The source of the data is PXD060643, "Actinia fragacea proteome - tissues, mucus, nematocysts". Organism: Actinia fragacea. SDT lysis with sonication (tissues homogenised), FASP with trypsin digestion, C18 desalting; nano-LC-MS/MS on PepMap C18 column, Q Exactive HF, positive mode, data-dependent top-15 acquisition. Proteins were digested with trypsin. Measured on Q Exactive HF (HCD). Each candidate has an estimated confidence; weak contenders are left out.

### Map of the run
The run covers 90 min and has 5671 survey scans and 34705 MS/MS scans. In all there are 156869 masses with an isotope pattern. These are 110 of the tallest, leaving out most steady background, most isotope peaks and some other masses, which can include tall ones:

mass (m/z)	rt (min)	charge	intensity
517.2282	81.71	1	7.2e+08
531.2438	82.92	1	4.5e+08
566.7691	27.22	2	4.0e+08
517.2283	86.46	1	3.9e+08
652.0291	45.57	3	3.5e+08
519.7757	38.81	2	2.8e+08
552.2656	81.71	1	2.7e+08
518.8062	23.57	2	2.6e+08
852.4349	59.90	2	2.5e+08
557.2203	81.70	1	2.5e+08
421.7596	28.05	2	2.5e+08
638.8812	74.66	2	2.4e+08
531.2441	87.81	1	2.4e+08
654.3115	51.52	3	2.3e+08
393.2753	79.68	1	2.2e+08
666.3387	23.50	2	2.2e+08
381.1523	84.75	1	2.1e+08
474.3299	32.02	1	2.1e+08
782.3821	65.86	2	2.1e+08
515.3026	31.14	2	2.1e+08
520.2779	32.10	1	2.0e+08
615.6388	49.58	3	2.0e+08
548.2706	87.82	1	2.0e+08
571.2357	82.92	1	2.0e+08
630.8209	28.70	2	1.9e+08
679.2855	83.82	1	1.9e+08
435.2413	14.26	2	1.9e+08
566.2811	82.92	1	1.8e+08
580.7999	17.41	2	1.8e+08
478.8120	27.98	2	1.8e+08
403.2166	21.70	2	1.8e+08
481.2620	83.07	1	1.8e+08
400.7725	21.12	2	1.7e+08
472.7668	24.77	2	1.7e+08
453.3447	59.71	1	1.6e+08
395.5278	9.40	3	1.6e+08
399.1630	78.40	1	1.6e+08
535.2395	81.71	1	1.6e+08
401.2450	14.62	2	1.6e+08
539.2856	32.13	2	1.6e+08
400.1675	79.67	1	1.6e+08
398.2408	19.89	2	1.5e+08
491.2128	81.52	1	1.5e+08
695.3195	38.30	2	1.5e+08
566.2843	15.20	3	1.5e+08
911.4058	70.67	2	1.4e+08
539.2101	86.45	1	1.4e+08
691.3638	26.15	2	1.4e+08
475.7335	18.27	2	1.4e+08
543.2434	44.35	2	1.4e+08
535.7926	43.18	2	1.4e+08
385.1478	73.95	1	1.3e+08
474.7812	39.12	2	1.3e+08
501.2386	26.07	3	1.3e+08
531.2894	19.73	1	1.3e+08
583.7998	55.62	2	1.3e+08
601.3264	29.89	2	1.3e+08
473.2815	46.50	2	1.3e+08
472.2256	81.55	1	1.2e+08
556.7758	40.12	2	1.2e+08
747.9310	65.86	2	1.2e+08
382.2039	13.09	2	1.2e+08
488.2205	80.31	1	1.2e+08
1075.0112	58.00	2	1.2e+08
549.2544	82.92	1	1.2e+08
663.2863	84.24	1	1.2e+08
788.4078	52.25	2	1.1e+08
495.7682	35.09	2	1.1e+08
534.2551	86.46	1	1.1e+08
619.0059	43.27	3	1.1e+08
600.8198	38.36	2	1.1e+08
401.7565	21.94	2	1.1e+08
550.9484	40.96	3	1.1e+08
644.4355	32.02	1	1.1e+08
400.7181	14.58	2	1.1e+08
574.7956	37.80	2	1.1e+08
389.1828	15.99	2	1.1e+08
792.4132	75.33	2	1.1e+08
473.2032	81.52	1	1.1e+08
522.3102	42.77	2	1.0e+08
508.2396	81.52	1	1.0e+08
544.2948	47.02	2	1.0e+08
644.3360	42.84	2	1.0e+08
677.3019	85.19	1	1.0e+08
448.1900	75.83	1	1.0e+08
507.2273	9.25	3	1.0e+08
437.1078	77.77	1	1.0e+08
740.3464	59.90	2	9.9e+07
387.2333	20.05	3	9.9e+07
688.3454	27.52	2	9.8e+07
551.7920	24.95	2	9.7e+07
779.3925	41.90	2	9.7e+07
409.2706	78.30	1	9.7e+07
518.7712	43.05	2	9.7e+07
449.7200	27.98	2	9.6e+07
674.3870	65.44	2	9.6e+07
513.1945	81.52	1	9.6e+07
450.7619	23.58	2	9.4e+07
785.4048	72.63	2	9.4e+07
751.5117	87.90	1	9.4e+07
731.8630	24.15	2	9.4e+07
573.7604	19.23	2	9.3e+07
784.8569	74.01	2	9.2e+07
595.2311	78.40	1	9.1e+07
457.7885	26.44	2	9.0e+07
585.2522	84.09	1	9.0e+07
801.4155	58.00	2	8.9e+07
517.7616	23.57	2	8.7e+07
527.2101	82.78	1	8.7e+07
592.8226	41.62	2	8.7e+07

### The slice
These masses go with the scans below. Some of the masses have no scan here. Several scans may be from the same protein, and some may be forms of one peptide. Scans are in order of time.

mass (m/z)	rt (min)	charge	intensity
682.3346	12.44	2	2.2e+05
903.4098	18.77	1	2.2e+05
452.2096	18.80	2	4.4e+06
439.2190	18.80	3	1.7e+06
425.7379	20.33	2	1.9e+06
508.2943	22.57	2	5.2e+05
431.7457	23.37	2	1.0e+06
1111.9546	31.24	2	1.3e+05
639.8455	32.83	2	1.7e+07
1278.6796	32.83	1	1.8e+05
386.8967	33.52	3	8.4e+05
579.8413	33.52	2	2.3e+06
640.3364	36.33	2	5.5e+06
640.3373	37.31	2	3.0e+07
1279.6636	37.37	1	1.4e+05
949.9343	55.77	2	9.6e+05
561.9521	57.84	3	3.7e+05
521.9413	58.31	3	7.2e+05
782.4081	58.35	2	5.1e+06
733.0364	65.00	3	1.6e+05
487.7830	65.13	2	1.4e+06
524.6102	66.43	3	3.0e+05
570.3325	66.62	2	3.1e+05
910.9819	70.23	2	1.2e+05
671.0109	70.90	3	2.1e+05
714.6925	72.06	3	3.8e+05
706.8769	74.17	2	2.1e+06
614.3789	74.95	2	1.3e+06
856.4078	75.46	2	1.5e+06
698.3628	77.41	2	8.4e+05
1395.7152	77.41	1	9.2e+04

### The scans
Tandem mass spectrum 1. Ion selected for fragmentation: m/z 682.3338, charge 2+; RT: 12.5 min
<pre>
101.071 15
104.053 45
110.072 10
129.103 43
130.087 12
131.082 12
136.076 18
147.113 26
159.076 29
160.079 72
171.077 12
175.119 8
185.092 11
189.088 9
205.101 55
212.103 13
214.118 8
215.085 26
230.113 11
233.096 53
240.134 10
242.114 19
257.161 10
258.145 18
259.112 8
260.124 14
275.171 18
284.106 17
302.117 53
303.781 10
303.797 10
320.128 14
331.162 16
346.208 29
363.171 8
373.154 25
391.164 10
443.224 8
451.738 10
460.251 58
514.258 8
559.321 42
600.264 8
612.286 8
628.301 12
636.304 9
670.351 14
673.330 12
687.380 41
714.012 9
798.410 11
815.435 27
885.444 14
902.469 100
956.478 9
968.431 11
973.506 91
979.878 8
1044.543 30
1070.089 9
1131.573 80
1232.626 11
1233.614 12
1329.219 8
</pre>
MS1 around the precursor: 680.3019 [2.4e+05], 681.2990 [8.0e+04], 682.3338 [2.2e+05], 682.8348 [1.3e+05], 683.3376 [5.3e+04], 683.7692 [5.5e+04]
Proposed sequence: MTSAASQQVNAQK [firm]
From: Uncharacterized protein LOC116296688 (LOC116296688, A0A6P8HZ90, Actinia tenebrosa)
Explained peaks: 101.071 is immonium Q; 104.053 is immonium M; 129.103 is y1-H2O; 130.087 is y1-NH3; 131.082 is internal SA-CO; 147.113 is y1; 159.076 is internal SA; 171.077 is internal TS-H2O; 189.088 is internal TS; 205.101 is a2; 212.103 is internal SAA-H2O; 214.118 is internal VN; 215.085 is b2-H2O; 230.113 is internal SAA; 233.096 is b2; 242.114 is internal TSA-H2O; 257.161 is y2-H2O; 258.145 is y2-NH3; 260.124 is internal TSA; 275.171 is y2; 302.117 is b3-H2O; 320.128 is b3; 331.162 is internal TSAA; 346.208 is y3; 363.171 is a4; 373.154 is b4-H2O; 391.164 is b4; 443.224 is y4-NH3; 451.738 is y8++; 460.251 is y4; 514.258 is y10-NH3++; 559.321 is y5; 670.351 is y6-NH3; 673.330 is precursor-H2O++; 687.380 is y6; 798.410 is y7-NH3; 815.435 is y7; 885.444 is y8-NH3; 902.469 is y8; 956.478 is y9-NH3; 973.506 is y9; 1044.543 is y10; 1131.573 is y11; 1232.626 is y12

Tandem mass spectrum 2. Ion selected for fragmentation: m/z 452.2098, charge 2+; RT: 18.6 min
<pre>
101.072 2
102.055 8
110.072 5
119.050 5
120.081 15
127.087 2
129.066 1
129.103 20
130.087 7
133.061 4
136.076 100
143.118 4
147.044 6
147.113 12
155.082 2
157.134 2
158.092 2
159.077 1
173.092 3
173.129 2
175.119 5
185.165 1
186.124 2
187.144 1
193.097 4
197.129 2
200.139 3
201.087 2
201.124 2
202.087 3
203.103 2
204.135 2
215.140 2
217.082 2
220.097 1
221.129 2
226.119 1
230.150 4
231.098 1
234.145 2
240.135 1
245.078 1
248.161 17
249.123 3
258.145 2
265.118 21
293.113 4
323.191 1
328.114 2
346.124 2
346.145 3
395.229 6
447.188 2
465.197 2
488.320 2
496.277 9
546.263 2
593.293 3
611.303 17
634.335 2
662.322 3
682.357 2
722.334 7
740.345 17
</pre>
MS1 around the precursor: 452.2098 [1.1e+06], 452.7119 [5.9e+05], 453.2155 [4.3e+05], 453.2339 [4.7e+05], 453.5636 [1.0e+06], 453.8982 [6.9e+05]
Proposed sequence: YEDTFTK [firm]
From: Uncharacterized protein LOC116296688 (LOC116296688, A0A6P8HZ90, Actinia tenebrosa)
Explained peaks: 102.055 is immonium E; 120.081 is immonium F; 129.103 is y1-H2O; 130.087 is y1-NH3; 136.076 is immonium Y; 147.113 is y1; 217.082 is internal DT; 221.129 is internal TF-CO; 230.150 is y2-H2O; 245.078 is internal ED; 248.161 is y2; 249.123 is internal TF; 265.118 is a2; 293.113 is b2; 328.114 is internal EDT-H2O; 346.124 is internal EDT; 395.229 is y3; 465.197 is internal DTFT; 496.277 is y4; 593.293 is y5-H2O; 611.303 is y5; 722.334 is y6-H2O; 740.345 is y6

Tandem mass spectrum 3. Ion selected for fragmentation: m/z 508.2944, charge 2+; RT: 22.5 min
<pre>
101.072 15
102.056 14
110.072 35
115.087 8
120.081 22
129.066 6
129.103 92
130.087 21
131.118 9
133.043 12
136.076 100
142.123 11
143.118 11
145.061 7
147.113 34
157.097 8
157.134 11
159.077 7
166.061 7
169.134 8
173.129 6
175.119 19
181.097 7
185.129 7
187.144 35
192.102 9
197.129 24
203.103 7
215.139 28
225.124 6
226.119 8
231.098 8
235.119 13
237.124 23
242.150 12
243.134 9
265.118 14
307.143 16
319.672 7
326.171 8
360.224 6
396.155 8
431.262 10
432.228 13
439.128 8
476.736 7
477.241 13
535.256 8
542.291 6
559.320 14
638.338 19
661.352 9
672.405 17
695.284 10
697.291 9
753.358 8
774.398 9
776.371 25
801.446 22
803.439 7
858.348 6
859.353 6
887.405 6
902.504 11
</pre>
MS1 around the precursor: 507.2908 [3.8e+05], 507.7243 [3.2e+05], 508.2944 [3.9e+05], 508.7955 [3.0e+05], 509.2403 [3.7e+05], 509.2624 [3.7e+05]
Proposed sequence: LTEIQANVK [firm]
From: Centrosomal protein of 135 kDa-like isoform X1 (LOC116297588, A0A6P8I9B5, Actinia tenebrosa)
Explained peaks: 101.072 is immonium Q; 102.056 is immonium E; 129.103 is y1-H2O; 130.087 is y1-NH3; 147.113 is y1; 187.144 is a2; 197.129 is b2-H2O; 215.139 is b2; 326.171 is b3-H2O; 360.224 is y3; 431.262 is y4; 542.291 is y5-NH3; 559.320 is y5; 672.405 is y6; 801.446 is y7; 902.504 is y8

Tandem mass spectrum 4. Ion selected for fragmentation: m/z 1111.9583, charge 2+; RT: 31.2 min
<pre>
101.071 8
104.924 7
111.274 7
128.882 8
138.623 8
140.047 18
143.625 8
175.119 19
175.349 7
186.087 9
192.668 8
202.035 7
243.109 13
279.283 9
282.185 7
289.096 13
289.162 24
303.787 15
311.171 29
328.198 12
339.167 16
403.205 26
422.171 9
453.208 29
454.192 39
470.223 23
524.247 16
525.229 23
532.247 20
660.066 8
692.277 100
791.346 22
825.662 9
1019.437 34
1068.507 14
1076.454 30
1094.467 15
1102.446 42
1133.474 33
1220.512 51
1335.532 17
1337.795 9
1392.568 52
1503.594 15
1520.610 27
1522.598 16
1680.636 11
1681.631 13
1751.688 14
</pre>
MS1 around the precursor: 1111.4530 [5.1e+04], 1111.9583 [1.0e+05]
Proposed sequence: QGGIDAC[Carbamidomethyl]QGDSGGPMVC[Carbamidomethyl]ENGGR at M+1 [firm]
From: Anionic trypsin-1-like (LOC116304396, A0A6P8IUY3, Actinia tenebrosa)
Explained peaks: 101.071 is a1; 175.119 is y1; 186.087 is b2; 243.109 is b3; 289.096 is internal C[Carbamidomethyl]Q; 289.162 is y3; 339.167 is b4-NH3; 403.205 is y4; 453.208 is b5-H2O; 454.192 is b5-NH3; 524.247 is b6-H2O; 525.229 is b6-NH3; 532.247 is y5; 692.277 is y6; 791.346 is y7; 1019.437 is y9; 1076.454 is y10; 1102.446 is precursor-H2O++; 1133.474 is y11; 1220.512 is y12; 1335.532 is y13; 1392.568 is y14; 1503.594 is y15-NH3; 1520.610 is y15; 1680.636 is y16; 1681.631 is y16 13C; 1751.688 is y17

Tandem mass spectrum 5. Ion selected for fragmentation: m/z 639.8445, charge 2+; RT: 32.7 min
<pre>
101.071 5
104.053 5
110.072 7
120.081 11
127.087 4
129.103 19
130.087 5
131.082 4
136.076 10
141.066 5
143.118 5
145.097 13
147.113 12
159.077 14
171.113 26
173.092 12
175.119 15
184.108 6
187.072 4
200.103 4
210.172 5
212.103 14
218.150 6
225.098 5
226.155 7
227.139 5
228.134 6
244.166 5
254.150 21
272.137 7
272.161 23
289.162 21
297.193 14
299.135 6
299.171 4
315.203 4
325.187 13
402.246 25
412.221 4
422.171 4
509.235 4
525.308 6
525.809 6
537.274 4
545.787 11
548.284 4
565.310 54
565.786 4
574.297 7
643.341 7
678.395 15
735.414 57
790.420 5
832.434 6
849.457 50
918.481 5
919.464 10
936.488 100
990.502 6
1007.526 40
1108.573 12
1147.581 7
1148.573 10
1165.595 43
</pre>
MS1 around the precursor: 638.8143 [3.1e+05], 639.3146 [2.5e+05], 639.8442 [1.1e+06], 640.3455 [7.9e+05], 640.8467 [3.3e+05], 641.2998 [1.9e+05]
Proposed sequence: IGTASNGLYINR [firm]
From: Uncharacterized protein LOC116306046 (LOC116306046, A0A6P8IXN9, Actinia tenebrosa)
Explained peaks: 131.082 is internal GT-CO; 136.076 is immonium Y; 141.066 is internal GT-H2O; 143.118 is a2; 145.097 is internal TA-CO; 159.077 is internal GT; 171.113 is b2; 173.092 is internal TA; 175.119 is y1; 228.134 is internal IN; 244.166 is a3; 254.150 is b3-H2O; 272.137 is y2-NH3; 272.161 is b3; 289.162 is y2; 325.187 is b4-H2O; 402.246 is y3; 412.221 is b5-H2O; 545.787 is y10-H2O++; 548.284 is y4-NH3; 565.310 is y4; 574.297 is y11-H2O++; 678.395 is y5; 735.414 is y6; 832.434 is y7-NH3; 849.457 is y7; 918.481 is y8-H2O; 919.464 is y8-NH3; 936.488 is y8; 990.502 is y9-NH3; 1007.526 is y9; 1108.573 is y10; 1147.581 is y11-H2O; 1148.573 is y11-NH3; 1165.595 is y11

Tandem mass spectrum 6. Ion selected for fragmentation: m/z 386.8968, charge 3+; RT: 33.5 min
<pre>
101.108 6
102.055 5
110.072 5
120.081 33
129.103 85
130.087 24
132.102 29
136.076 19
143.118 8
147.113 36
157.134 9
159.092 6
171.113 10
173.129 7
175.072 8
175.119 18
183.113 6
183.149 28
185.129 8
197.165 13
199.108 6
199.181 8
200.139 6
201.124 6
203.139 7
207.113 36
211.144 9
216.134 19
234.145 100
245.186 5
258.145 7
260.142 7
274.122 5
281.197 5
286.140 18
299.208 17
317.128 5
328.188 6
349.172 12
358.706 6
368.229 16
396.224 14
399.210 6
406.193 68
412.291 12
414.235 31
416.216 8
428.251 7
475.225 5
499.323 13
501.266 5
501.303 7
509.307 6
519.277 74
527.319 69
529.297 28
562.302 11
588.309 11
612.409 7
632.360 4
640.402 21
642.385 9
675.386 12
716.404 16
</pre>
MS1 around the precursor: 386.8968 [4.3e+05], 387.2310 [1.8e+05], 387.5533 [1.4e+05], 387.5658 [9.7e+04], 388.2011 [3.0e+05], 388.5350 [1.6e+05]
Proposed sequence: KAVDLLLGDSK [firm]
From: Uncharacterized protein LOC116296688 (LOC116296688, A0A6P8HZ90, Actinia tenebrosa)
Explained peaks: 101.108 is a1; 129.103 is y1-H2O; 130.087 is y1-NH3; 143.118 is internal AV-CO; 147.113 is y1; 171.113 is internal AV; 183.113 is b2-NH3; 199.108 is b4-NH3++; 200.139 is b2; 216.134 is y2-H2O; 234.145 is y2; 260.142 is y5++; 281.197 is b3-H2O; 286.140 is internal AVD; 299.208 is b3; 328.188 is internal VDL; 349.172 is y3; 396.224 is b4-H2O; 406.193 is y4; 414.235 is b4; 499.323 is a5; 501.266 is y5-H2O; 509.307 is b5-H2O; 519.277 is y5; 527.319 is b5; 612.409 is a6; 632.360 is y6; 640.402 is b6

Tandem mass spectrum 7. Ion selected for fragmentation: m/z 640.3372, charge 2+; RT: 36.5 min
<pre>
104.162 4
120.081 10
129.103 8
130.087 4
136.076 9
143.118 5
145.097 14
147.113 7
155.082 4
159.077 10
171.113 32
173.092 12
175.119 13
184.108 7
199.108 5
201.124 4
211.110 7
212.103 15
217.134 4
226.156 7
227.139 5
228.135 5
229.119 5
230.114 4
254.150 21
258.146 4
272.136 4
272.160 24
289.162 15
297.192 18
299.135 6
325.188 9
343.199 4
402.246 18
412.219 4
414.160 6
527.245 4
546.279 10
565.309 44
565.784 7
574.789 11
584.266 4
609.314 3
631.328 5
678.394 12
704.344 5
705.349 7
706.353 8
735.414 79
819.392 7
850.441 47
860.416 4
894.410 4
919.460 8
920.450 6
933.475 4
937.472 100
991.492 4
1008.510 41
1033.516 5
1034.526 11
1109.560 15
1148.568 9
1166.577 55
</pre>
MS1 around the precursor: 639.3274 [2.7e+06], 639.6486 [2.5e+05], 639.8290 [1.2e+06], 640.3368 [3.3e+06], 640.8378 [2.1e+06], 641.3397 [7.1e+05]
Against scan 5, this peptide measures about 0.99 Da heavier. Shared peaks include scan 5's b2, b3, y1, y2, y3, y4, y5 and y6. Moved by the same mass: that scan's y7 to 850.441, y8 to 937.472, y9 to 1008.510, y10 to 1109.560, y11 to 1166.577.
Proposed sequence: IGTASN[Deamidated]GLYINR [firm]
From: Uncharacterized protein LOC116306046 (LOC116306046, A0A6P8IXN9, Actinia tenebrosa)
Explained peaks: 136.076 is immonium Y; 143.118 is a2; 145.097 is internal TA-CO; 155.082 is internal TA-H2O; 159.077 is internal GT; 171.113 is b2; 173.092 is internal TA; 175.119 is y1; 212.103 is internal GTA-H2O; 228.135 is internal IN; 230.114 is internal GTA; 254.150 is b3-H2O; 272.136 is y2-NH3; 272.160 is b3; 289.162 is y2; 325.188 is b4-H2O; 343.199 is b4; 402.246 is y3; 412.219 is b5-H2O; 527.245 is b6-H2O; 546.279 is y10-H2O++; 565.309 is y4; 574.789 is y11-H2O++; 584.266 is b7-H2O; 631.328 is precursor-H2O++; 678.394 is y5; 735.414 is y6; 850.441 is y7; 860.416 is b9-H2O; 919.460 is y8-H2O; 920.450 is y8-NH3; 937.472 is y8; 1008.510 is y9; 1109.560 is y10; 1148.568 is y11-H2O; 1166.577 is y11

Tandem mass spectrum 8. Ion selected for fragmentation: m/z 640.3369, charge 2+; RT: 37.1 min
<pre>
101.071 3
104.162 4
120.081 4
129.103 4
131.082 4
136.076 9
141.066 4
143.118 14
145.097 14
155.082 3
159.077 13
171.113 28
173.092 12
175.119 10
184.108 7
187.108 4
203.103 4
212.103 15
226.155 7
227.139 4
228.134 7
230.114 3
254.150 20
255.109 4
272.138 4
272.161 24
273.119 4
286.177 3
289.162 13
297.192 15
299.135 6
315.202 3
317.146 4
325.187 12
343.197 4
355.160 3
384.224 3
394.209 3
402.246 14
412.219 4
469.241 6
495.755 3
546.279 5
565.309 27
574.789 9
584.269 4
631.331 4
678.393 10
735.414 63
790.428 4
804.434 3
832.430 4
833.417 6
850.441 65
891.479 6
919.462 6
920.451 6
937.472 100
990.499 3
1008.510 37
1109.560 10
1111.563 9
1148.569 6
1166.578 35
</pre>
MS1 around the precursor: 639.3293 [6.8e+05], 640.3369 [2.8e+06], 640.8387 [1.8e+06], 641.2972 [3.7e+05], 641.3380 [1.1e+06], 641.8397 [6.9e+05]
The same precursor as scan 7. Recurring here: scan 7's y4, y5, y6, y7, y8, y9, y10 and y11.
Proposed sequence: IGTASN[Deamidated]GLYINR [firm]
From: Uncharacterized protein LOC116306046 (LOC116306046, A0A6P8IXN9, Actinia tenebrosa)
Explained peaks: 131.082 is internal GT-CO; 136.076 is immonium Y; 141.066 is internal GT-H2O; 143.118 is a2; 145.097 is internal TA-CO; 155.082 is internal TA-H2O; 159.077 is internal GT; 171.113 is b2; 173.092 is internal TA; 175.119 is y1; 212.103 is internal GTA-H2O; 228.134 is internal IN; 230.114 is internal GTA; 254.150 is b3-H2O; 272.138 is y2-NH3; 272.161 is b3; 289.162 is y2; 315.202 is a4; 317.146 is internal GTAS; 325.187 is b4-H2O; 343.197 is b4; 402.246 is y3; 412.219 is b5-H2O; 469.241 is y8++; 495.755 is y9-H2O++; 546.279 is y10-H2O++; 565.309 is y4; 574.789 is y11-H2O++; 584.269 is b7-H2O; 631.331 is precursor-H2O++; 678.393 is y5; 735.414 is y6; 833.417 is y7-NH3; 850.441 is y7; 919.462 is y8-H2O; 920.451 is y8-NH3; 937.472 is y8; 990.499 is y9-H2O; 1008.510 is y9; 1109.560 is y10; 1148.569 is y11-H2O; 1166.578 is y11

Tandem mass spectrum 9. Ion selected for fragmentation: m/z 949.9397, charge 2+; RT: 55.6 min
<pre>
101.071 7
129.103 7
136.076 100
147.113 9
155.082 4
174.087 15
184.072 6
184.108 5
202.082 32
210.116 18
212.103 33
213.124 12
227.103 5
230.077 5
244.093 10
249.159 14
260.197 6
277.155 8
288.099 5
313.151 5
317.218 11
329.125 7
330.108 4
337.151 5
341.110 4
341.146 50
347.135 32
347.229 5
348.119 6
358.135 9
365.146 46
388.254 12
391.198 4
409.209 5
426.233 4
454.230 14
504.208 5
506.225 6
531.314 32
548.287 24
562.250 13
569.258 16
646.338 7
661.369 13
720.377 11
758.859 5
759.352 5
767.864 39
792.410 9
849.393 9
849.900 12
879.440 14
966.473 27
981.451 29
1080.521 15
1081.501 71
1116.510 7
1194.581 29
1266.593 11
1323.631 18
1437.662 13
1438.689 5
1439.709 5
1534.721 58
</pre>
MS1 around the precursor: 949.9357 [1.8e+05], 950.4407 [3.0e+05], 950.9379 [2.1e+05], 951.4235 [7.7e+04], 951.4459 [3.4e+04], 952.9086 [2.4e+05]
Proposed sequence: NSYPNEIDSSMIC[Carbamidomethyl]AGLK [firm]
From: Anionic trypsin-1-like (LOC116304396, A0A6P8IUY3, Actinia tenebrosa)
Explained peaks: 129.103 is y1-H2O; 136.076 is immonium Y; 147.113 is y1; 174.087 is a2; 184.072 is b2-H2O; 184.108 is internal PN-CO; 202.082 is b2; 212.103 is internal PN; 244.093 is internal NE; 260.197 is y2; 317.218 is y3; 337.151 is a3; 341.146 is internal PNE; 347.135 is b3-H2O; 348.119 is b3-NH3; 365.146 is b3; 388.254 is y4; 454.230 is internal PNEI; 504.208 is internal YPNE; 548.287 is y5; 569.258 is internal PNEID; 661.369 is y6; 758.859 is y14-H2O++; 759.352 is y14-NH3++; 767.864 is y14++; 792.410 is y7; 849.393 is y15++; 849.900 is y15++ 13C; 879.440 is y8; 966.473 is y9; 1081.501 is y10; 1194.581 is y11; 1323.631 is y12; 1437.662 is y13; 1534.721 is y14

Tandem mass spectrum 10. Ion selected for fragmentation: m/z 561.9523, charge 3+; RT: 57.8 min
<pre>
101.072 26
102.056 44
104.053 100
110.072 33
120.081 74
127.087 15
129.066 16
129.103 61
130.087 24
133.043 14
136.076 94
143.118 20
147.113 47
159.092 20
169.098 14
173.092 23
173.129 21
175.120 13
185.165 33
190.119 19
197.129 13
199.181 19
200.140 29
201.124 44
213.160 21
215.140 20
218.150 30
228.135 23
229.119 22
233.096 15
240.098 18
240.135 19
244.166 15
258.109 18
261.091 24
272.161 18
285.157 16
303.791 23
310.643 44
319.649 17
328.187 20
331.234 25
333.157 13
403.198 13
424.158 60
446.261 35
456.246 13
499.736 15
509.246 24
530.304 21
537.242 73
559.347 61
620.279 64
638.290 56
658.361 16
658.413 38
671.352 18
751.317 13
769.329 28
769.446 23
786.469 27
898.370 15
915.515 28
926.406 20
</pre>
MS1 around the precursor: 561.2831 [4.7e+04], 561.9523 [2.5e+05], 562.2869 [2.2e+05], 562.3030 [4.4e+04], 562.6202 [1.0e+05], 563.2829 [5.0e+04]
Proposed sequence: HN[Deamidated]GNITMEQVIDIAK [good] / HNGN[Deamidated]ITMEQVIDIAK [speculative]
The doubt is over which residue is modified.
From: Large ribosomal subunit protein uL11 (LOC116308597, A0A6P8J5F6, Actinia tenebrosa)
Explained peaks under the best match: 101.072 is immonium Q; 102.056 is immonium E; 104.053 is immonium M; 110.072 is immonium H; 129.103 is y1-H2O; 130.087 is y1-NH3; 147.113 is y1; 185.165 is internal VI-CO; 197.129 is internal IT-H2O; 200.140 is y2-H2O; 201.124 is y2-NH3; 213.160 is internal VI; 215.140 is internal IT; 218.150 is y2; 228.135 is internal NI; 229.119 is internal ID; 233.096 is internal TM; 240.098 is internal EQ-H2O; 258.109 is internal EQ; 261.091 is internal ME; 285.157 is internal GNI; 310.643 is b6-H2O++; 319.649 is b6++; 328.187 is internal VID; 331.234 is y3; 424.158 is b4; 446.261 is y4; 456.246 is internal QVID; 509.246 is a5; 537.242 is b5; 559.347 is y5; 620.279 is b6-H2O; 638.290 is b6; 658.413 is y6; 751.317 is b7-H2O; 769.329 is b7; 769.446 is y7-NH3; 786.469 is y7; 898.370 is b8; 915.515 is y8

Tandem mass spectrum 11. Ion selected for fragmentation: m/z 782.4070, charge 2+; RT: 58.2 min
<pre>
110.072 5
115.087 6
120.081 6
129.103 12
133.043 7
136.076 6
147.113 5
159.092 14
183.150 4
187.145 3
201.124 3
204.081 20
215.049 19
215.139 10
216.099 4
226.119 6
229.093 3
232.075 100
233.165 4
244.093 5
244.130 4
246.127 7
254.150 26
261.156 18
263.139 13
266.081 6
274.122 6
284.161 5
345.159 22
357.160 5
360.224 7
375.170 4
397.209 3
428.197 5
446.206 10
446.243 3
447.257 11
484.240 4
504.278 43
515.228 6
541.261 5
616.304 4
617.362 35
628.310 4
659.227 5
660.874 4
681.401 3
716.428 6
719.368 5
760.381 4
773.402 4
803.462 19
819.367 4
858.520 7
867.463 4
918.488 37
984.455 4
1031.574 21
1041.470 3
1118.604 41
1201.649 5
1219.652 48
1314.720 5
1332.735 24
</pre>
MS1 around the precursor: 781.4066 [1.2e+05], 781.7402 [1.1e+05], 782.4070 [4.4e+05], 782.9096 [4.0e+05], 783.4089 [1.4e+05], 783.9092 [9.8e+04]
Proposed sequence: AC[Carbamidomethyl]LTSLDSVIGSVNK [firm]
From: a variant or close relative of Uncharacterized protein LOC116296688 (LOC116296688, A0A6P8HZ90, Actinia tenebrosa)
Explained peaks: 129.103 is y1-H2O; 133.043 is immonium C(cam); 147.113 is y1; 187.145 is internal LT-CO; 201.124 is internal SL; 204.081 is a2; 215.139 is internal LT; 232.075 is b2; 244.130 is y2-NH3; 246.127 is internal C[Carbamidomethyl]L-CO; 261.156 is y2; 274.122 is internal C[Carbamidomethyl]L; 345.159 is b3; 357.160 is internal C[Carbamidomethyl]LT-H2O; 360.224 is y3; 375.170 is internal C[Carbamidomethyl]LT; 428.197 is b4-H2O; 446.206 is b4; 447.257 is y4; 504.278 is y5; 515.228 is b5-H2O; 617.362 is y6; 628.310 is b6-H2O; 716.428 is y7; 773.402 is precursor-H2O++; 803.462 is y8; 918.488 is y9; 1031.574 is y10; 1118.604 is y11; 1201.649 is y12-H2O; 1219.652 is y12; 1314.720 is y13-H2O; 1332.735 is y13

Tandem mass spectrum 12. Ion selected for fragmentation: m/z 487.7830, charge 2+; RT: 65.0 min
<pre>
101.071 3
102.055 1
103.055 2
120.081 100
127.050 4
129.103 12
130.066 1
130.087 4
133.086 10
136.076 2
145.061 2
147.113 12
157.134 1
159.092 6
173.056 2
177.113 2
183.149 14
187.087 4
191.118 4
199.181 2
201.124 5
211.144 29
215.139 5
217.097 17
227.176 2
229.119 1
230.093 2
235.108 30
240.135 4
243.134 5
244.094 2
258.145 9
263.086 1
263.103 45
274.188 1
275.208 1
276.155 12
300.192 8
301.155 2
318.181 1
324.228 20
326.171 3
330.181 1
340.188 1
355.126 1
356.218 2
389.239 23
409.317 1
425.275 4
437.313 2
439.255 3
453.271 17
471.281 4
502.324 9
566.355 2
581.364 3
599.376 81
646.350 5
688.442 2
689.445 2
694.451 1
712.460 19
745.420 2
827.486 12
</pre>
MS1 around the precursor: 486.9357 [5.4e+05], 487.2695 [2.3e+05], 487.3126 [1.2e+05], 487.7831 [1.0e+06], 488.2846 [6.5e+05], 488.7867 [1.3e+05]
Proposed sequence: FDIPLLEK [firm]
From: Uncharacterized protein LOC116296688 (LOC116296688, A0A6P8HZ90, Actinia tenebrosa)
Explained peaks: 102.055 is immonium E; 120.081 is immonium F; 129.103 is y1-H2O; 130.087 is y1-NH3; 147.113 is y1; 183.149 is internal IP-CO; 199.181 is internal LL-CO; 201.124 is internal DI-CO; 211.144 is internal IP; 215.139 is internal LE-CO; 227.176 is internal LL; 229.119 is internal DI; 235.108 is a2; 243.134 is internal LE; 258.145 is y2-H2O; 263.103 is b2; 276.155 is y2; 300.192 is y5++; 324.228 is internal IPL; 326.171 is internal DIP; 356.218 is internal LLE; 389.239 is y3; 437.313 is internal IPLL; 439.255 is internal DIPL; 453.271 is internal PLLE; 502.324 is y4; 581.364 is y5-H2O; 599.376 is y5; 694.451 is y6-H2O; 712.460 is y6; 827.486 is y7

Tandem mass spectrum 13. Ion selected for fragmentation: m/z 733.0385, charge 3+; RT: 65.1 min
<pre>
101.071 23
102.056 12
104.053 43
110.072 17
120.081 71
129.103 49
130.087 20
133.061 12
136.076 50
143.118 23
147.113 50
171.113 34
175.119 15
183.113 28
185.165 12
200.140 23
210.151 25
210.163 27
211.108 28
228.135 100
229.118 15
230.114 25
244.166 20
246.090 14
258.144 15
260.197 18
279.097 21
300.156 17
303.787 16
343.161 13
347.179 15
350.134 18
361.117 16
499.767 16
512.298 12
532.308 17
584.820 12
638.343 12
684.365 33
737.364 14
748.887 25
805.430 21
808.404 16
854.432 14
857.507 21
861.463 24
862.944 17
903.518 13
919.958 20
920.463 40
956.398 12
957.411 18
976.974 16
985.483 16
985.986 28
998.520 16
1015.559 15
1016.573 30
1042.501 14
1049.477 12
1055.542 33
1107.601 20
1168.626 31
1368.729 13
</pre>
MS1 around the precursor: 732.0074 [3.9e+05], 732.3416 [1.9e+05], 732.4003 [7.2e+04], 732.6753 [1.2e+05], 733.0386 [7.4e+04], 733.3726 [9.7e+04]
Proposed sequence: LNMNDLEAQLGHTVEQGSLK [firm]
From: Centrosomal protein of 135 kDa-like isoform X1 (LOC116297588, A0A6P8I9B5, Actinia tenebrosa)
Explained peaks: 101.071 is immonium Q; 102.056 is immonium E; 104.053 is immonium M; 110.072 is immonium H; 129.103 is y1-H2O; 130.087 is y1-NH3; 143.118 is internal LG-CO; 147.113 is y1; 171.113 is internal LG; 200.140 is a2; 211.108 is b2-NH3; 228.135 is b2; 229.118 is internal DL; 246.090 is internal NM; 258.144 is y5-NH3++; 260.197 is y2; 343.161 is internal NDL; 361.117 is internal MND; 499.767 is y9++; 532.308 is y5; 584.820 is y11++; 684.365 is y13++; 748.887 is y14++; 805.430 is y15++; 854.432 is y16-NH3++; 861.463 is y8; 862.944 is y16++; 919.958 is y17++; 920.463 is y17++ 13C; 976.974 is y18-NH3++; 985.483 is y18++; 985.986 is y18++ 13C; 998.520 is y9; 1042.501 is y19++; 1055.542 is y10; 1168.626 is y11

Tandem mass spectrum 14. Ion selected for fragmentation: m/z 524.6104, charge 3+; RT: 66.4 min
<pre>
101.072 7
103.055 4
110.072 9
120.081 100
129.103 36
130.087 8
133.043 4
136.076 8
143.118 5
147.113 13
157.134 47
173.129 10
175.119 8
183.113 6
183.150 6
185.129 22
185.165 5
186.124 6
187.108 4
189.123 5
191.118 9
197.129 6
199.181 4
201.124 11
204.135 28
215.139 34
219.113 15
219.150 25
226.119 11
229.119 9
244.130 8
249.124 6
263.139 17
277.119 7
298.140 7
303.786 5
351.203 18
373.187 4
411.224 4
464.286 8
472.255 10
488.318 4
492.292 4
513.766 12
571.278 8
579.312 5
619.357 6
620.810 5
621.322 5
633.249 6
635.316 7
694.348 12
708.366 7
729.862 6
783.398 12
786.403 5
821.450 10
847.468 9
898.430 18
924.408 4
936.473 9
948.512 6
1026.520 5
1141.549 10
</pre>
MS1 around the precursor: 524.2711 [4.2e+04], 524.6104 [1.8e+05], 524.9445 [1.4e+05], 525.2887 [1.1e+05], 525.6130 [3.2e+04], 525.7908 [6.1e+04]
Proposed sequence: LAFVDKDGFDIFGK [firm]
From: Uncharacterized protein LOC116296688 (LOC116296688, A0A6P8HZ90, Actinia tenebrosa)
Explained peaks: 120.081 is immonium F; 129.103 is y1-H2O; 130.087 is y1-NH3; 147.113 is y1; 157.134 is a2; 185.129 is b2; 186.124 is y2-H2O; 187.108 is y2-NH3; 191.118 is internal AF-CO; 201.124 is internal DI-CO; 204.135 is y2; 219.113 is internal AF; 229.119 is internal DI; 244.130 is internal DK; 351.203 is y3; 464.286 is y4; 513.766 is y9++; 571.278 is y10++; 579.312 is y5; 620.810 is y11++; 694.348 is y12++; 708.366 is y6-H2O; 729.862 is y13++; 783.398 is y7; 786.403 is precursor++; 898.430 is y8; 1026.520 is y9; 1141.549 is y10

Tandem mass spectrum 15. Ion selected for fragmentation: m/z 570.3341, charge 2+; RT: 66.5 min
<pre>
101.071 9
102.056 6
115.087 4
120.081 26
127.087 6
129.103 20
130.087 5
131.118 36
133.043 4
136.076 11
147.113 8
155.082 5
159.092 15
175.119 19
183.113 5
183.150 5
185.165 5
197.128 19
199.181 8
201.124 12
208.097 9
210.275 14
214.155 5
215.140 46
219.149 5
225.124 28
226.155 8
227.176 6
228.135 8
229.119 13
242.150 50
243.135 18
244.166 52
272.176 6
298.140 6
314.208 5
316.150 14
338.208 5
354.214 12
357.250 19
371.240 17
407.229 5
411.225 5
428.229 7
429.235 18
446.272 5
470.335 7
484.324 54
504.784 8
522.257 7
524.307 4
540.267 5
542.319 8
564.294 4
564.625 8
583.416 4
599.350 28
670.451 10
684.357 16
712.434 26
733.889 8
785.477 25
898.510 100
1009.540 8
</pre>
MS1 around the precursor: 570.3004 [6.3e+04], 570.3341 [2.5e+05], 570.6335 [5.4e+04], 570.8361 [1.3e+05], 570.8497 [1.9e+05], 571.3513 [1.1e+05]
Proposed sequence: LQWLDLPVR [firm]
From: Venom phosphodiesterase-like (LOC116288875, A0A6P8HG91, Actinia tenebrosa)
Explained peaks: 101.071 is immonium Q; 159.092 is immonium W; 175.119 is y1; 214.155 is a2; 225.124 is b2-NH3; 242.150 is b2; 354.214 is y3-NH3; 371.240 is y3; 428.229 is b3; 484.324 is y4; 504.784 is y8-H2O++; 599.350 is y5; 712.434 is y6; 898.510 is y7; 1009.540 is y8-NH3

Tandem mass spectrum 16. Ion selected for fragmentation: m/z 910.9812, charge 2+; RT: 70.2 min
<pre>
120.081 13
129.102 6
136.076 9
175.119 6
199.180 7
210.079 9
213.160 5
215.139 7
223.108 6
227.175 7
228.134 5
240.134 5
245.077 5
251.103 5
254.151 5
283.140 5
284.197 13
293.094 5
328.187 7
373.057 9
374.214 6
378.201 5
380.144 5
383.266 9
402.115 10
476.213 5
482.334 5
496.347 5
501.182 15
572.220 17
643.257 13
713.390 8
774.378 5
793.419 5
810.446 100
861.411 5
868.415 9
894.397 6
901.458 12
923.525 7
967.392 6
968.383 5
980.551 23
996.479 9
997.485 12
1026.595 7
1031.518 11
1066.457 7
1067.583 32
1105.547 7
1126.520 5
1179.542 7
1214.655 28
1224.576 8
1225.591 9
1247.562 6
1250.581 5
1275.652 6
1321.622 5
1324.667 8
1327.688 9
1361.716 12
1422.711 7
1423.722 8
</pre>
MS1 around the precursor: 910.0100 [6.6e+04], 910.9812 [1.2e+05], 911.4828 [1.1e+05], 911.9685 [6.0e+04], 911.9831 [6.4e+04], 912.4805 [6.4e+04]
Proposed sequence: LTGSTFFSGLPPLEQAR [firm]
From: Venom phosphodiesterase-like (LOC116288875, A0A6P8HG91, Actinia tenebrosa)
Explained peaks: 120.081 is immonium F; 175.119 is y1; 215.139 is b2; 254.151 is b3-H2O; 374.214 is y3; 713.390 is y6; 793.419 is y7-NH3; 810.446 is y7; 923.525 is y8; 980.551 is y9; 1067.583 is y10; 1214.655 is y11; 1361.716 is y12

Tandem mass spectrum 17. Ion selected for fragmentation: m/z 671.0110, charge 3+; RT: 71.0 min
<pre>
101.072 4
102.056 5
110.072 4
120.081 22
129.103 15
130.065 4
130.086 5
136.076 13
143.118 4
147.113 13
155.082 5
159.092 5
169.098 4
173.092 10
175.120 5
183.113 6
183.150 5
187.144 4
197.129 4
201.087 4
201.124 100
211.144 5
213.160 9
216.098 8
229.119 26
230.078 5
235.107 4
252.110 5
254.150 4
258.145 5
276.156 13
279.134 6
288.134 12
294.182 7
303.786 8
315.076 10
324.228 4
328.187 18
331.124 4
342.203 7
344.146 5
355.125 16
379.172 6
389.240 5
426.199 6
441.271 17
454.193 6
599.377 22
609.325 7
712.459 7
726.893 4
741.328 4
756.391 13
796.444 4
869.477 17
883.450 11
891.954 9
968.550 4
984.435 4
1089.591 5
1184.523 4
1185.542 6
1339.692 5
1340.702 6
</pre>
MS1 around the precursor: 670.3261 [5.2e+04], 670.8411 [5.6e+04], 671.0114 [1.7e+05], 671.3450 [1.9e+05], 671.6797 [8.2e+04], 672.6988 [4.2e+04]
Relative to scan 12, this peptide measures about 1036.46 Da heavier. Shared peaks include that scan's y1, y2, y3, y5 and y6.
Proposed sequence: DLDNTIGGHNFDIPLLEK [firm]
From: Uncharacterized protein LOC116296688 (LOC116296688, A0A6P8HZ90, Actinia tenebrosa)
Explained peaks: 102.056 is immonium E; 110.072 is immonium H; 120.081 is immonium F; 129.103 is y1-H2O; 130.086 is y1-NH3; 147.113 is y1; 183.150 is internal IP-CO; 201.124 is a2; 211.144 is internal IP; 216.098 is internal NT; 229.119 is b2; 230.078 is internal DN; 252.110 is internal HN; 258.145 is y2-H2O; 276.156 is y2; 324.228 is internal IPL; 331.124 is internal DNT; 344.146 is b3; 389.240 is y3; 599.377 is y5; 712.459 is y6; 726.893 is y13++; 883.450 is y16-NH3++; 891.954 is y16++; 1184.523 is b11; 1339.692 is y12; 1340.702 is y12 13C

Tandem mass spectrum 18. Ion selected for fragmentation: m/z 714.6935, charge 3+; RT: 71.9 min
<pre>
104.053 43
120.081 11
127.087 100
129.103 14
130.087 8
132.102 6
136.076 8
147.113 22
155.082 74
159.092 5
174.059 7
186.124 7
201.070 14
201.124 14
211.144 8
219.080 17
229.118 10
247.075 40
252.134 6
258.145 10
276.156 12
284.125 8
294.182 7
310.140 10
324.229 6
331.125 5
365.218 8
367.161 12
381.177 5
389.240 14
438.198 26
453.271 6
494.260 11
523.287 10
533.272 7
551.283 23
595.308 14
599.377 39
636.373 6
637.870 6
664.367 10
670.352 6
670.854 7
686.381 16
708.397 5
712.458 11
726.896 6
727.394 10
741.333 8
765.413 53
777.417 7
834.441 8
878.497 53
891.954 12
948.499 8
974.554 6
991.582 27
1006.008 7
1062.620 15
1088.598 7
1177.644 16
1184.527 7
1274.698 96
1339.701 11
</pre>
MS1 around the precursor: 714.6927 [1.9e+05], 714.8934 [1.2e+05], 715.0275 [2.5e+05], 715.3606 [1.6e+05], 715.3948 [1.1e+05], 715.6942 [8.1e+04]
Compared with scan 17, this peptide measures about 131.05 Da heavier. The peaks in common include that scan's y1, y2, y3, y5, y6, y12, y13++ and y16++.
Proposed sequence: MDLDNTIGGHNFDIPLLEK [firm]
From: Uncharacterized protein LOC116296688 (LOC116296688, A0A6P8HZ90, Actinia tenebrosa)
Explained peaks: 104.053 is immonium M; 120.081 is immonium F; 129.103 is y1-H2O; 130.087 is y1-NH3; 147.113 is y1; 219.080 is a2; 247.075 is b2; 258.145 is y2-H2O; 276.156 is y2; 324.229 is internal IPL; 331.125 is internal DNT; 389.240 is y3; 453.271 is internal PLLE; 599.377 is y5; 670.352 is y12++; 670.854 is y12++ 13C; 712.458 is y6; 726.896 is y13++; 727.394 is y13++ 13C; 777.417 is y14++; 834.441 is y15++; 891.954 is y16++; 948.499 is y17++; 974.554 is y8; 1006.008 is y18++; 1088.598 is y9; 1339.701 is y12

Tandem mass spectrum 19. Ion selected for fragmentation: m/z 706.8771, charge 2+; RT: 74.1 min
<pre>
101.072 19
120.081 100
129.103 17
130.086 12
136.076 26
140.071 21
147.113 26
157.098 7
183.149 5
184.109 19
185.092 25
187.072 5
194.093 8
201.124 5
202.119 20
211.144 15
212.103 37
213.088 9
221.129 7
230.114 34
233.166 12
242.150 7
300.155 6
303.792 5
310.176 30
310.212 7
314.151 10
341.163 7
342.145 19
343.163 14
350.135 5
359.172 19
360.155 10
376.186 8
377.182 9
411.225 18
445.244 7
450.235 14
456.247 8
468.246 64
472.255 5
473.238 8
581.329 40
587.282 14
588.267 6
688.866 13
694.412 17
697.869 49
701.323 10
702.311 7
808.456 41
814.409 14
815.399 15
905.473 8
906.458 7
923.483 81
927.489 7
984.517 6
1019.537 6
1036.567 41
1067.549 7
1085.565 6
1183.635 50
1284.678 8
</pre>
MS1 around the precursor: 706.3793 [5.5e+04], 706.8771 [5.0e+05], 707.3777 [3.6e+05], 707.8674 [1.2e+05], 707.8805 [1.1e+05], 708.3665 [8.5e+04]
Proposed sequence: QTFLDNLLGTYK [firm]
From: Uncharacterized protein LOC116296688 (LOC116296688, A0A6P8HZ90, Actinia tenebrosa)
Explained peaks: 101.072 is a1; 120.081 is immonium F; 129.103 is y1-H2O; 130.086 is y1-NH3; 136.076 is immonium Y; 147.113 is y1; 202.119 is a2; 212.103 is b2-H2O; 213.088 is b2-NH3; 230.114 is b2; 310.176 is y2; 343.163 is internal LDN; 359.172 is b3-H2O; 360.155 is b3-NH3; 376.186 is internal FLD; 377.182 is b3; 411.225 is y3; 450.235 is y4-H2O; 456.247 is internal LDNL; 468.246 is y4; 472.255 is b4-H2O; 473.238 is b4-NH3; 581.329 is y5; 587.282 is b5-H2O; 588.267 is b5-NH3; 694.412 is y6; 697.869 is precursor-H2O++; 701.323 is b6-H2O; 702.311 is b6-NH3; 808.456 is y7; 814.409 is b7-H2O; 815.399 is b7-NH3; 905.473 is y8-H2O; 906.458 is y8-NH3; 923.483 is y8; 927.489 is b8-H2O; 984.517 is b9-H2O; 1019.537 is y9-NH3; 1036.567 is y9; 1085.565 is b10-H2O; 1183.635 is y10; 1284.678 is y11

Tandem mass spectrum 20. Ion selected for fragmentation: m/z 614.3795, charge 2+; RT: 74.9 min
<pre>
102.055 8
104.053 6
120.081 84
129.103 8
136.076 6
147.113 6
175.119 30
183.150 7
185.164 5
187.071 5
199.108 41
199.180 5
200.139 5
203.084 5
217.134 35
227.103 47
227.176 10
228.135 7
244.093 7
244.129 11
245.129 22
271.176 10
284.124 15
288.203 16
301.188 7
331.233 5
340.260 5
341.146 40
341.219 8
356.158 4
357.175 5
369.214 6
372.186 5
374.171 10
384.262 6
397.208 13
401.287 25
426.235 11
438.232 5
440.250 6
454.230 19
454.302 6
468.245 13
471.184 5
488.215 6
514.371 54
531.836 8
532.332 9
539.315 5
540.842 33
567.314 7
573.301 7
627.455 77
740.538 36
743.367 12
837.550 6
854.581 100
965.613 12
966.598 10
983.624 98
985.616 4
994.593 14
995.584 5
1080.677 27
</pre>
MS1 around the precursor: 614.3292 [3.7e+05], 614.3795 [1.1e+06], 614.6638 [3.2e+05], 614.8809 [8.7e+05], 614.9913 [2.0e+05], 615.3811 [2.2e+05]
Proposed sequence: FPENLLLLIR [firm]
From: a variant or close relative of Uncharacterized protein LOC116296688 (LOC116296688, A0A6P8HZ90, Actinia tenebrosa)
Explained peaks: 102.055 is immonium E; 120.081 is immonium F; 175.119 is y1; 199.108 is internal PE-CO; 199.180 is internal LL-CO; 200.139 is internal NL-CO; 217.134 is a2; 227.103 is internal PE; 227.176 is internal LL; 228.135 is internal NL; 244.093 is internal EN; 245.129 is b2; 271.176 is y2-NH3; 288.203 is y2; 340.260 is internal LLL; 341.146 is internal PEN; 341.219 is internal NLL; 356.158 is b3-H2O; 357.175 is internal ENL; 374.171 is b3; 384.262 is y3-NH3; 401.287 is y3; 454.230 is internal PENL; 454.302 is internal NLLL; 471.184 is b4-NH3; 488.215 is b4; 514.371 is y4; 531.836 is y9-H2O++; 532.332 is y9-NH3++; 540.842 is y9++; 567.314 is internal PENLL; 627.455 is y5; 740.538 is y6; 837.550 is y7-NH3; 854.581 is y7; 965.613 is y8-H2O; 966.598 is y8-NH3; 983.624 is y8; 1080.677 is y9

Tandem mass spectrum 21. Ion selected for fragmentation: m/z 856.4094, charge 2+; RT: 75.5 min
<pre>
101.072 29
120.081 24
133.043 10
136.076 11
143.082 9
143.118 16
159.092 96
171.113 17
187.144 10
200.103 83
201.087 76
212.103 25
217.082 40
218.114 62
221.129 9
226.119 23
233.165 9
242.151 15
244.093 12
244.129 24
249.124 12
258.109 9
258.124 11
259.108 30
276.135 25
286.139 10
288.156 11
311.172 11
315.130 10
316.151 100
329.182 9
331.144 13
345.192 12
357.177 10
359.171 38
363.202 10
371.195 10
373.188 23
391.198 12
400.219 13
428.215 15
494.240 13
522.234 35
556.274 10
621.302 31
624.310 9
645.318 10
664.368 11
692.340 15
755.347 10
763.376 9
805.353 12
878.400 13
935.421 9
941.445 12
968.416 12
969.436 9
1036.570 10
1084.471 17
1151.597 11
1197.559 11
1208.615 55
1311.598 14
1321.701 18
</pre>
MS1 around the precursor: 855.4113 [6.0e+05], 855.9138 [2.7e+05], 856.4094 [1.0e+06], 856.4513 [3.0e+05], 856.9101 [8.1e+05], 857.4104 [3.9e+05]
Proposed sequence: TLWNLDDVMSSFQR [good]
From: a variant or close relative of Uncharacterized protein LOC116296688 (LOC116296688, A0A6P8HZ90, Actinia tenebrosa)
Explained peaks: 101.072 is immonium Q; 120.081 is immonium F; 159.092 is immonium W; 187.144 is a2; 624.310 is y5; 755.347 is y6; 969.436 is y8; 1084.471 is y9; 1197.559 is y10; 1311.598 is y11

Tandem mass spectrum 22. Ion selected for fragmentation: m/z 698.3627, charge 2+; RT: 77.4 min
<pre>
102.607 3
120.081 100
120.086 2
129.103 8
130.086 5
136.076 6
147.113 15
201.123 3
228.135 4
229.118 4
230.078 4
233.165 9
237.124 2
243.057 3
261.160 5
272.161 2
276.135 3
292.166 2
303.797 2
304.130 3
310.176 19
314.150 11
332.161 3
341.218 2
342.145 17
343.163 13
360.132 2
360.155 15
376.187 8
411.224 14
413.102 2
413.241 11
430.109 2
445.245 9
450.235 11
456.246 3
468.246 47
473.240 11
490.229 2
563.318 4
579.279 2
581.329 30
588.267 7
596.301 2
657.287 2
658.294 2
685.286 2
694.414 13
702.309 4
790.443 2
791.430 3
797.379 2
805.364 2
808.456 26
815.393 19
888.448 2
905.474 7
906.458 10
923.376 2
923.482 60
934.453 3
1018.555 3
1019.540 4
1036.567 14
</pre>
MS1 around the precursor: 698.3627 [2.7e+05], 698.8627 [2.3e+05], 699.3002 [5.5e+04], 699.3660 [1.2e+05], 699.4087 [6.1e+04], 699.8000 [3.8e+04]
Compared with scan 19, this peptide measures about 17.03 Da lighter. Shared peaks include scan 19's y2, y3, y4, y5, y6, y7, y8 and y9. Shifted by that mass: that scan's b3 to 360.155.
Proposed sequence: [Gln->pyro-Glu]-QTFLDNLLGTYK [firm]
From: Uncharacterized protein LOC116296688 (LOC116296688, A0A6P8HZ90, Actinia tenebrosa)
Explained peaks: 120.081 is immonium F; 129.103 is y1-H2O; 130.086 is y1-NH3; 136.076 is immonium Y; 147.113 is y1; 201.123 is internal LD-CO; 228.135 is internal NL; 229.118 is internal LD; 230.078 is internal DN; 233.165 is internal FL-CO; 261.160 is internal FL; 272.161 is internal LGT; 292.166 is y2-H2O; 310.176 is y2; 332.161 is a3; 341.218 is internal NLL; 342.145 is b3-H2O; 343.163 is internal LDN; 360.155 is b3; 376.187 is internal FLD; 411.224 is y3; 445.245 is a4; 450.235 is y4-H2O; 456.246 is internal LDNL; 468.246 is y4; 473.240 is b4; 490.229 is internal FLDN; 563.318 is y5-H2O; 581.329 is y5; 588.267 is b5; 685.286 is b6-NH3; 694.414 is y6; 702.309 is b6; 790.443 is y7-H2O; 791.430 is y7-NH3; 797.379 is b7-H2O; 808.456 is y7; 815.393 is b7; 905.474 is y8-H2O; 906.458 is y8-NH3; 923.482 is y8; 1018.555 is y9-H2O; 1019.540 is y9-NH3; 1036.567 is y9

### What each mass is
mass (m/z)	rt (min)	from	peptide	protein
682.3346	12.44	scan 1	MTSAASQQVNAQK	Uncharacterized protein LOC116296688 (A0A6P8HZ90)
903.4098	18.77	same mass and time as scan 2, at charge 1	YEDTFTK	Uncharacterized protein LOC116296688 (A0A6P8HZ90)
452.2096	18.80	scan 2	YEDTFTK	Uncharacterized protein LOC116296688 (A0A6P8HZ90)
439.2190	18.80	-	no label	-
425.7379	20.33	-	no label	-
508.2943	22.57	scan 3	LTEIQANVK	Centrosomal protein of 135 kDa-like isoform X1 (A0A6P8I9B5)
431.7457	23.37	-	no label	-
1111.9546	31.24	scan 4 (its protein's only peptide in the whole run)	QGGIDAC[Carbamidomethyl]QGDSGGPMVC[Carbamidomethyl]ENGGR at M+1	Anionic trypsin-1-like (A0A6P8IUY3) (rests on one peptide)
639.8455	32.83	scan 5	IGTASNGLYINR	Uncharacterized protein LOC116306046 (A0A6P8IXN9)
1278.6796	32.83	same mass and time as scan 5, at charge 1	IGTASNGLYINR	Uncharacterized protein LOC116306046 (A0A6P8IXN9)
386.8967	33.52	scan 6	KAVDLLLGDSK	Uncharacterized protein LOC116296688 (A0A6P8HZ90)
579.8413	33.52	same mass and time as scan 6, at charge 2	KAVDLLLGDSK	Uncharacterized protein LOC116296688 (A0A6P8HZ90)
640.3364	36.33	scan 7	IGTASN[Deamidated]GLYINR	Uncharacterized protein LOC116306046 (A0A6P8IXN9)
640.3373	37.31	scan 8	IGTASN[Deamidated]GLYINR	Uncharacterized protein LOC116306046 (A0A6P8IXN9)
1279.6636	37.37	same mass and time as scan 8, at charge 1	IGTASN[Deamidated]GLYINR	Uncharacterized protein LOC116306046 (A0A6P8IXN9)
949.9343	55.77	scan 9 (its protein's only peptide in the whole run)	NSYPNEIDSSMIC[Carbamidomethyl]AGLK	Anionic trypsin-1-like (A0A6P8IUY3) (rests on one peptide)
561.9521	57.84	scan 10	HN[Deamidated]GNITMEQVIDIAK (site uncertain)	Large ribosomal subunit protein uL11 (A0A6P8J5F6)
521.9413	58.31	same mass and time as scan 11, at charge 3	AC[Carbamidomethyl]LTSLDSVIGSVNK	a variant or close relative of Uncharacterized protein LOC116296688 (A0A6P8HZ90)
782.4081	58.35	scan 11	AC[Carbamidomethyl]LTSLDSVIGSVNK	a variant or close relative of Uncharacterized protein LOC116296688 (A0A6P8HZ90)
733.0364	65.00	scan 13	LNMNDLEAQLGHTVEQGSLK	Centrosomal protein of 135 kDa-like isoform X1 (A0A6P8I9B5)
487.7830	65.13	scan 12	FDIPLLEK	Uncharacterized protein LOC116296688 (A0A6P8HZ90)
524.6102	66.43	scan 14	LAFVDKDGFDIFGK	Uncharacterized protein LOC116296688 (A0A6P8HZ90)
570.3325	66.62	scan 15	LQWLDLPVR	Venom phosphodiesterase-like (A0A6P8HG91)
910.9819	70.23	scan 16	LTGSTFFSGLPPLEQAR	Venom phosphodiesterase-like (A0A6P8HG91)
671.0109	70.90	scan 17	DLDNTIGGHNFDIPLLEK	Uncharacterized protein LOC116296688 (A0A6P8HZ90)
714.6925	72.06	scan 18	MDLDNTIGGHNFDIPLLEK	Uncharacterized protein LOC116296688 (A0A6P8HZ90)
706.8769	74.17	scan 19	QTFLDNLLGTYK	Uncharacterized protein LOC116296688 (A0A6P8HZ90)
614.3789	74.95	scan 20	FPENLLLLIR	a variant or close relative of Uncharacterized protein LOC116296688 (A0A6P8HZ90)
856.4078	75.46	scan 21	TLWNLDDVMSSFQR	a variant or close relative of Uncharacterized protein LOC116296688 (A0A6P8HZ90)
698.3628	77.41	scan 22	[Gln->pyro-Glu]-QTFLDNLLGTYK	Uncharacterized protein LOC116296688 (A0A6P8HZ90)
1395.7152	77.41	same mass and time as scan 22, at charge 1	[Gln->pyro-Glu]-QTFLDNLLGTYK	Uncharacterized protein LOC116296688 (A0A6P8HZ90)

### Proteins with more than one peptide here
- Scans 1, 2, 6, 11, 12, 14, 17, 18, 19, 20, 21 and 22: 11 peptides of Uncharacterized protein LOC116296688 (LOC116296688, A0A6P8HZ90, Actinia tenebrosa) or of its close relatives.
- Scans 3 and 13: 2 peptides of Centrosomal protein of 135 kDa-like isoform X1 (LOC116297588, A0A6P8I9B5, Actinia tenebrosa). These scans cover residues 568-576 and 824-843 of its 1232 residues.
- Scans 4 and 9: 2 peptides of Anionic trypsin-1-like (LOC116304396, A0A6P8IUY3, Actinia tenebrosa). These scans cover residues 59-97 of its 136 residues.
- Scans 15 and 16: 2 peptides of Venom phosphodiesterase-like (LOC116288875, A0A6P8HG91, Actinia tenebrosa). These scans cover residues 215-223 and 770-786 of its 797 residues.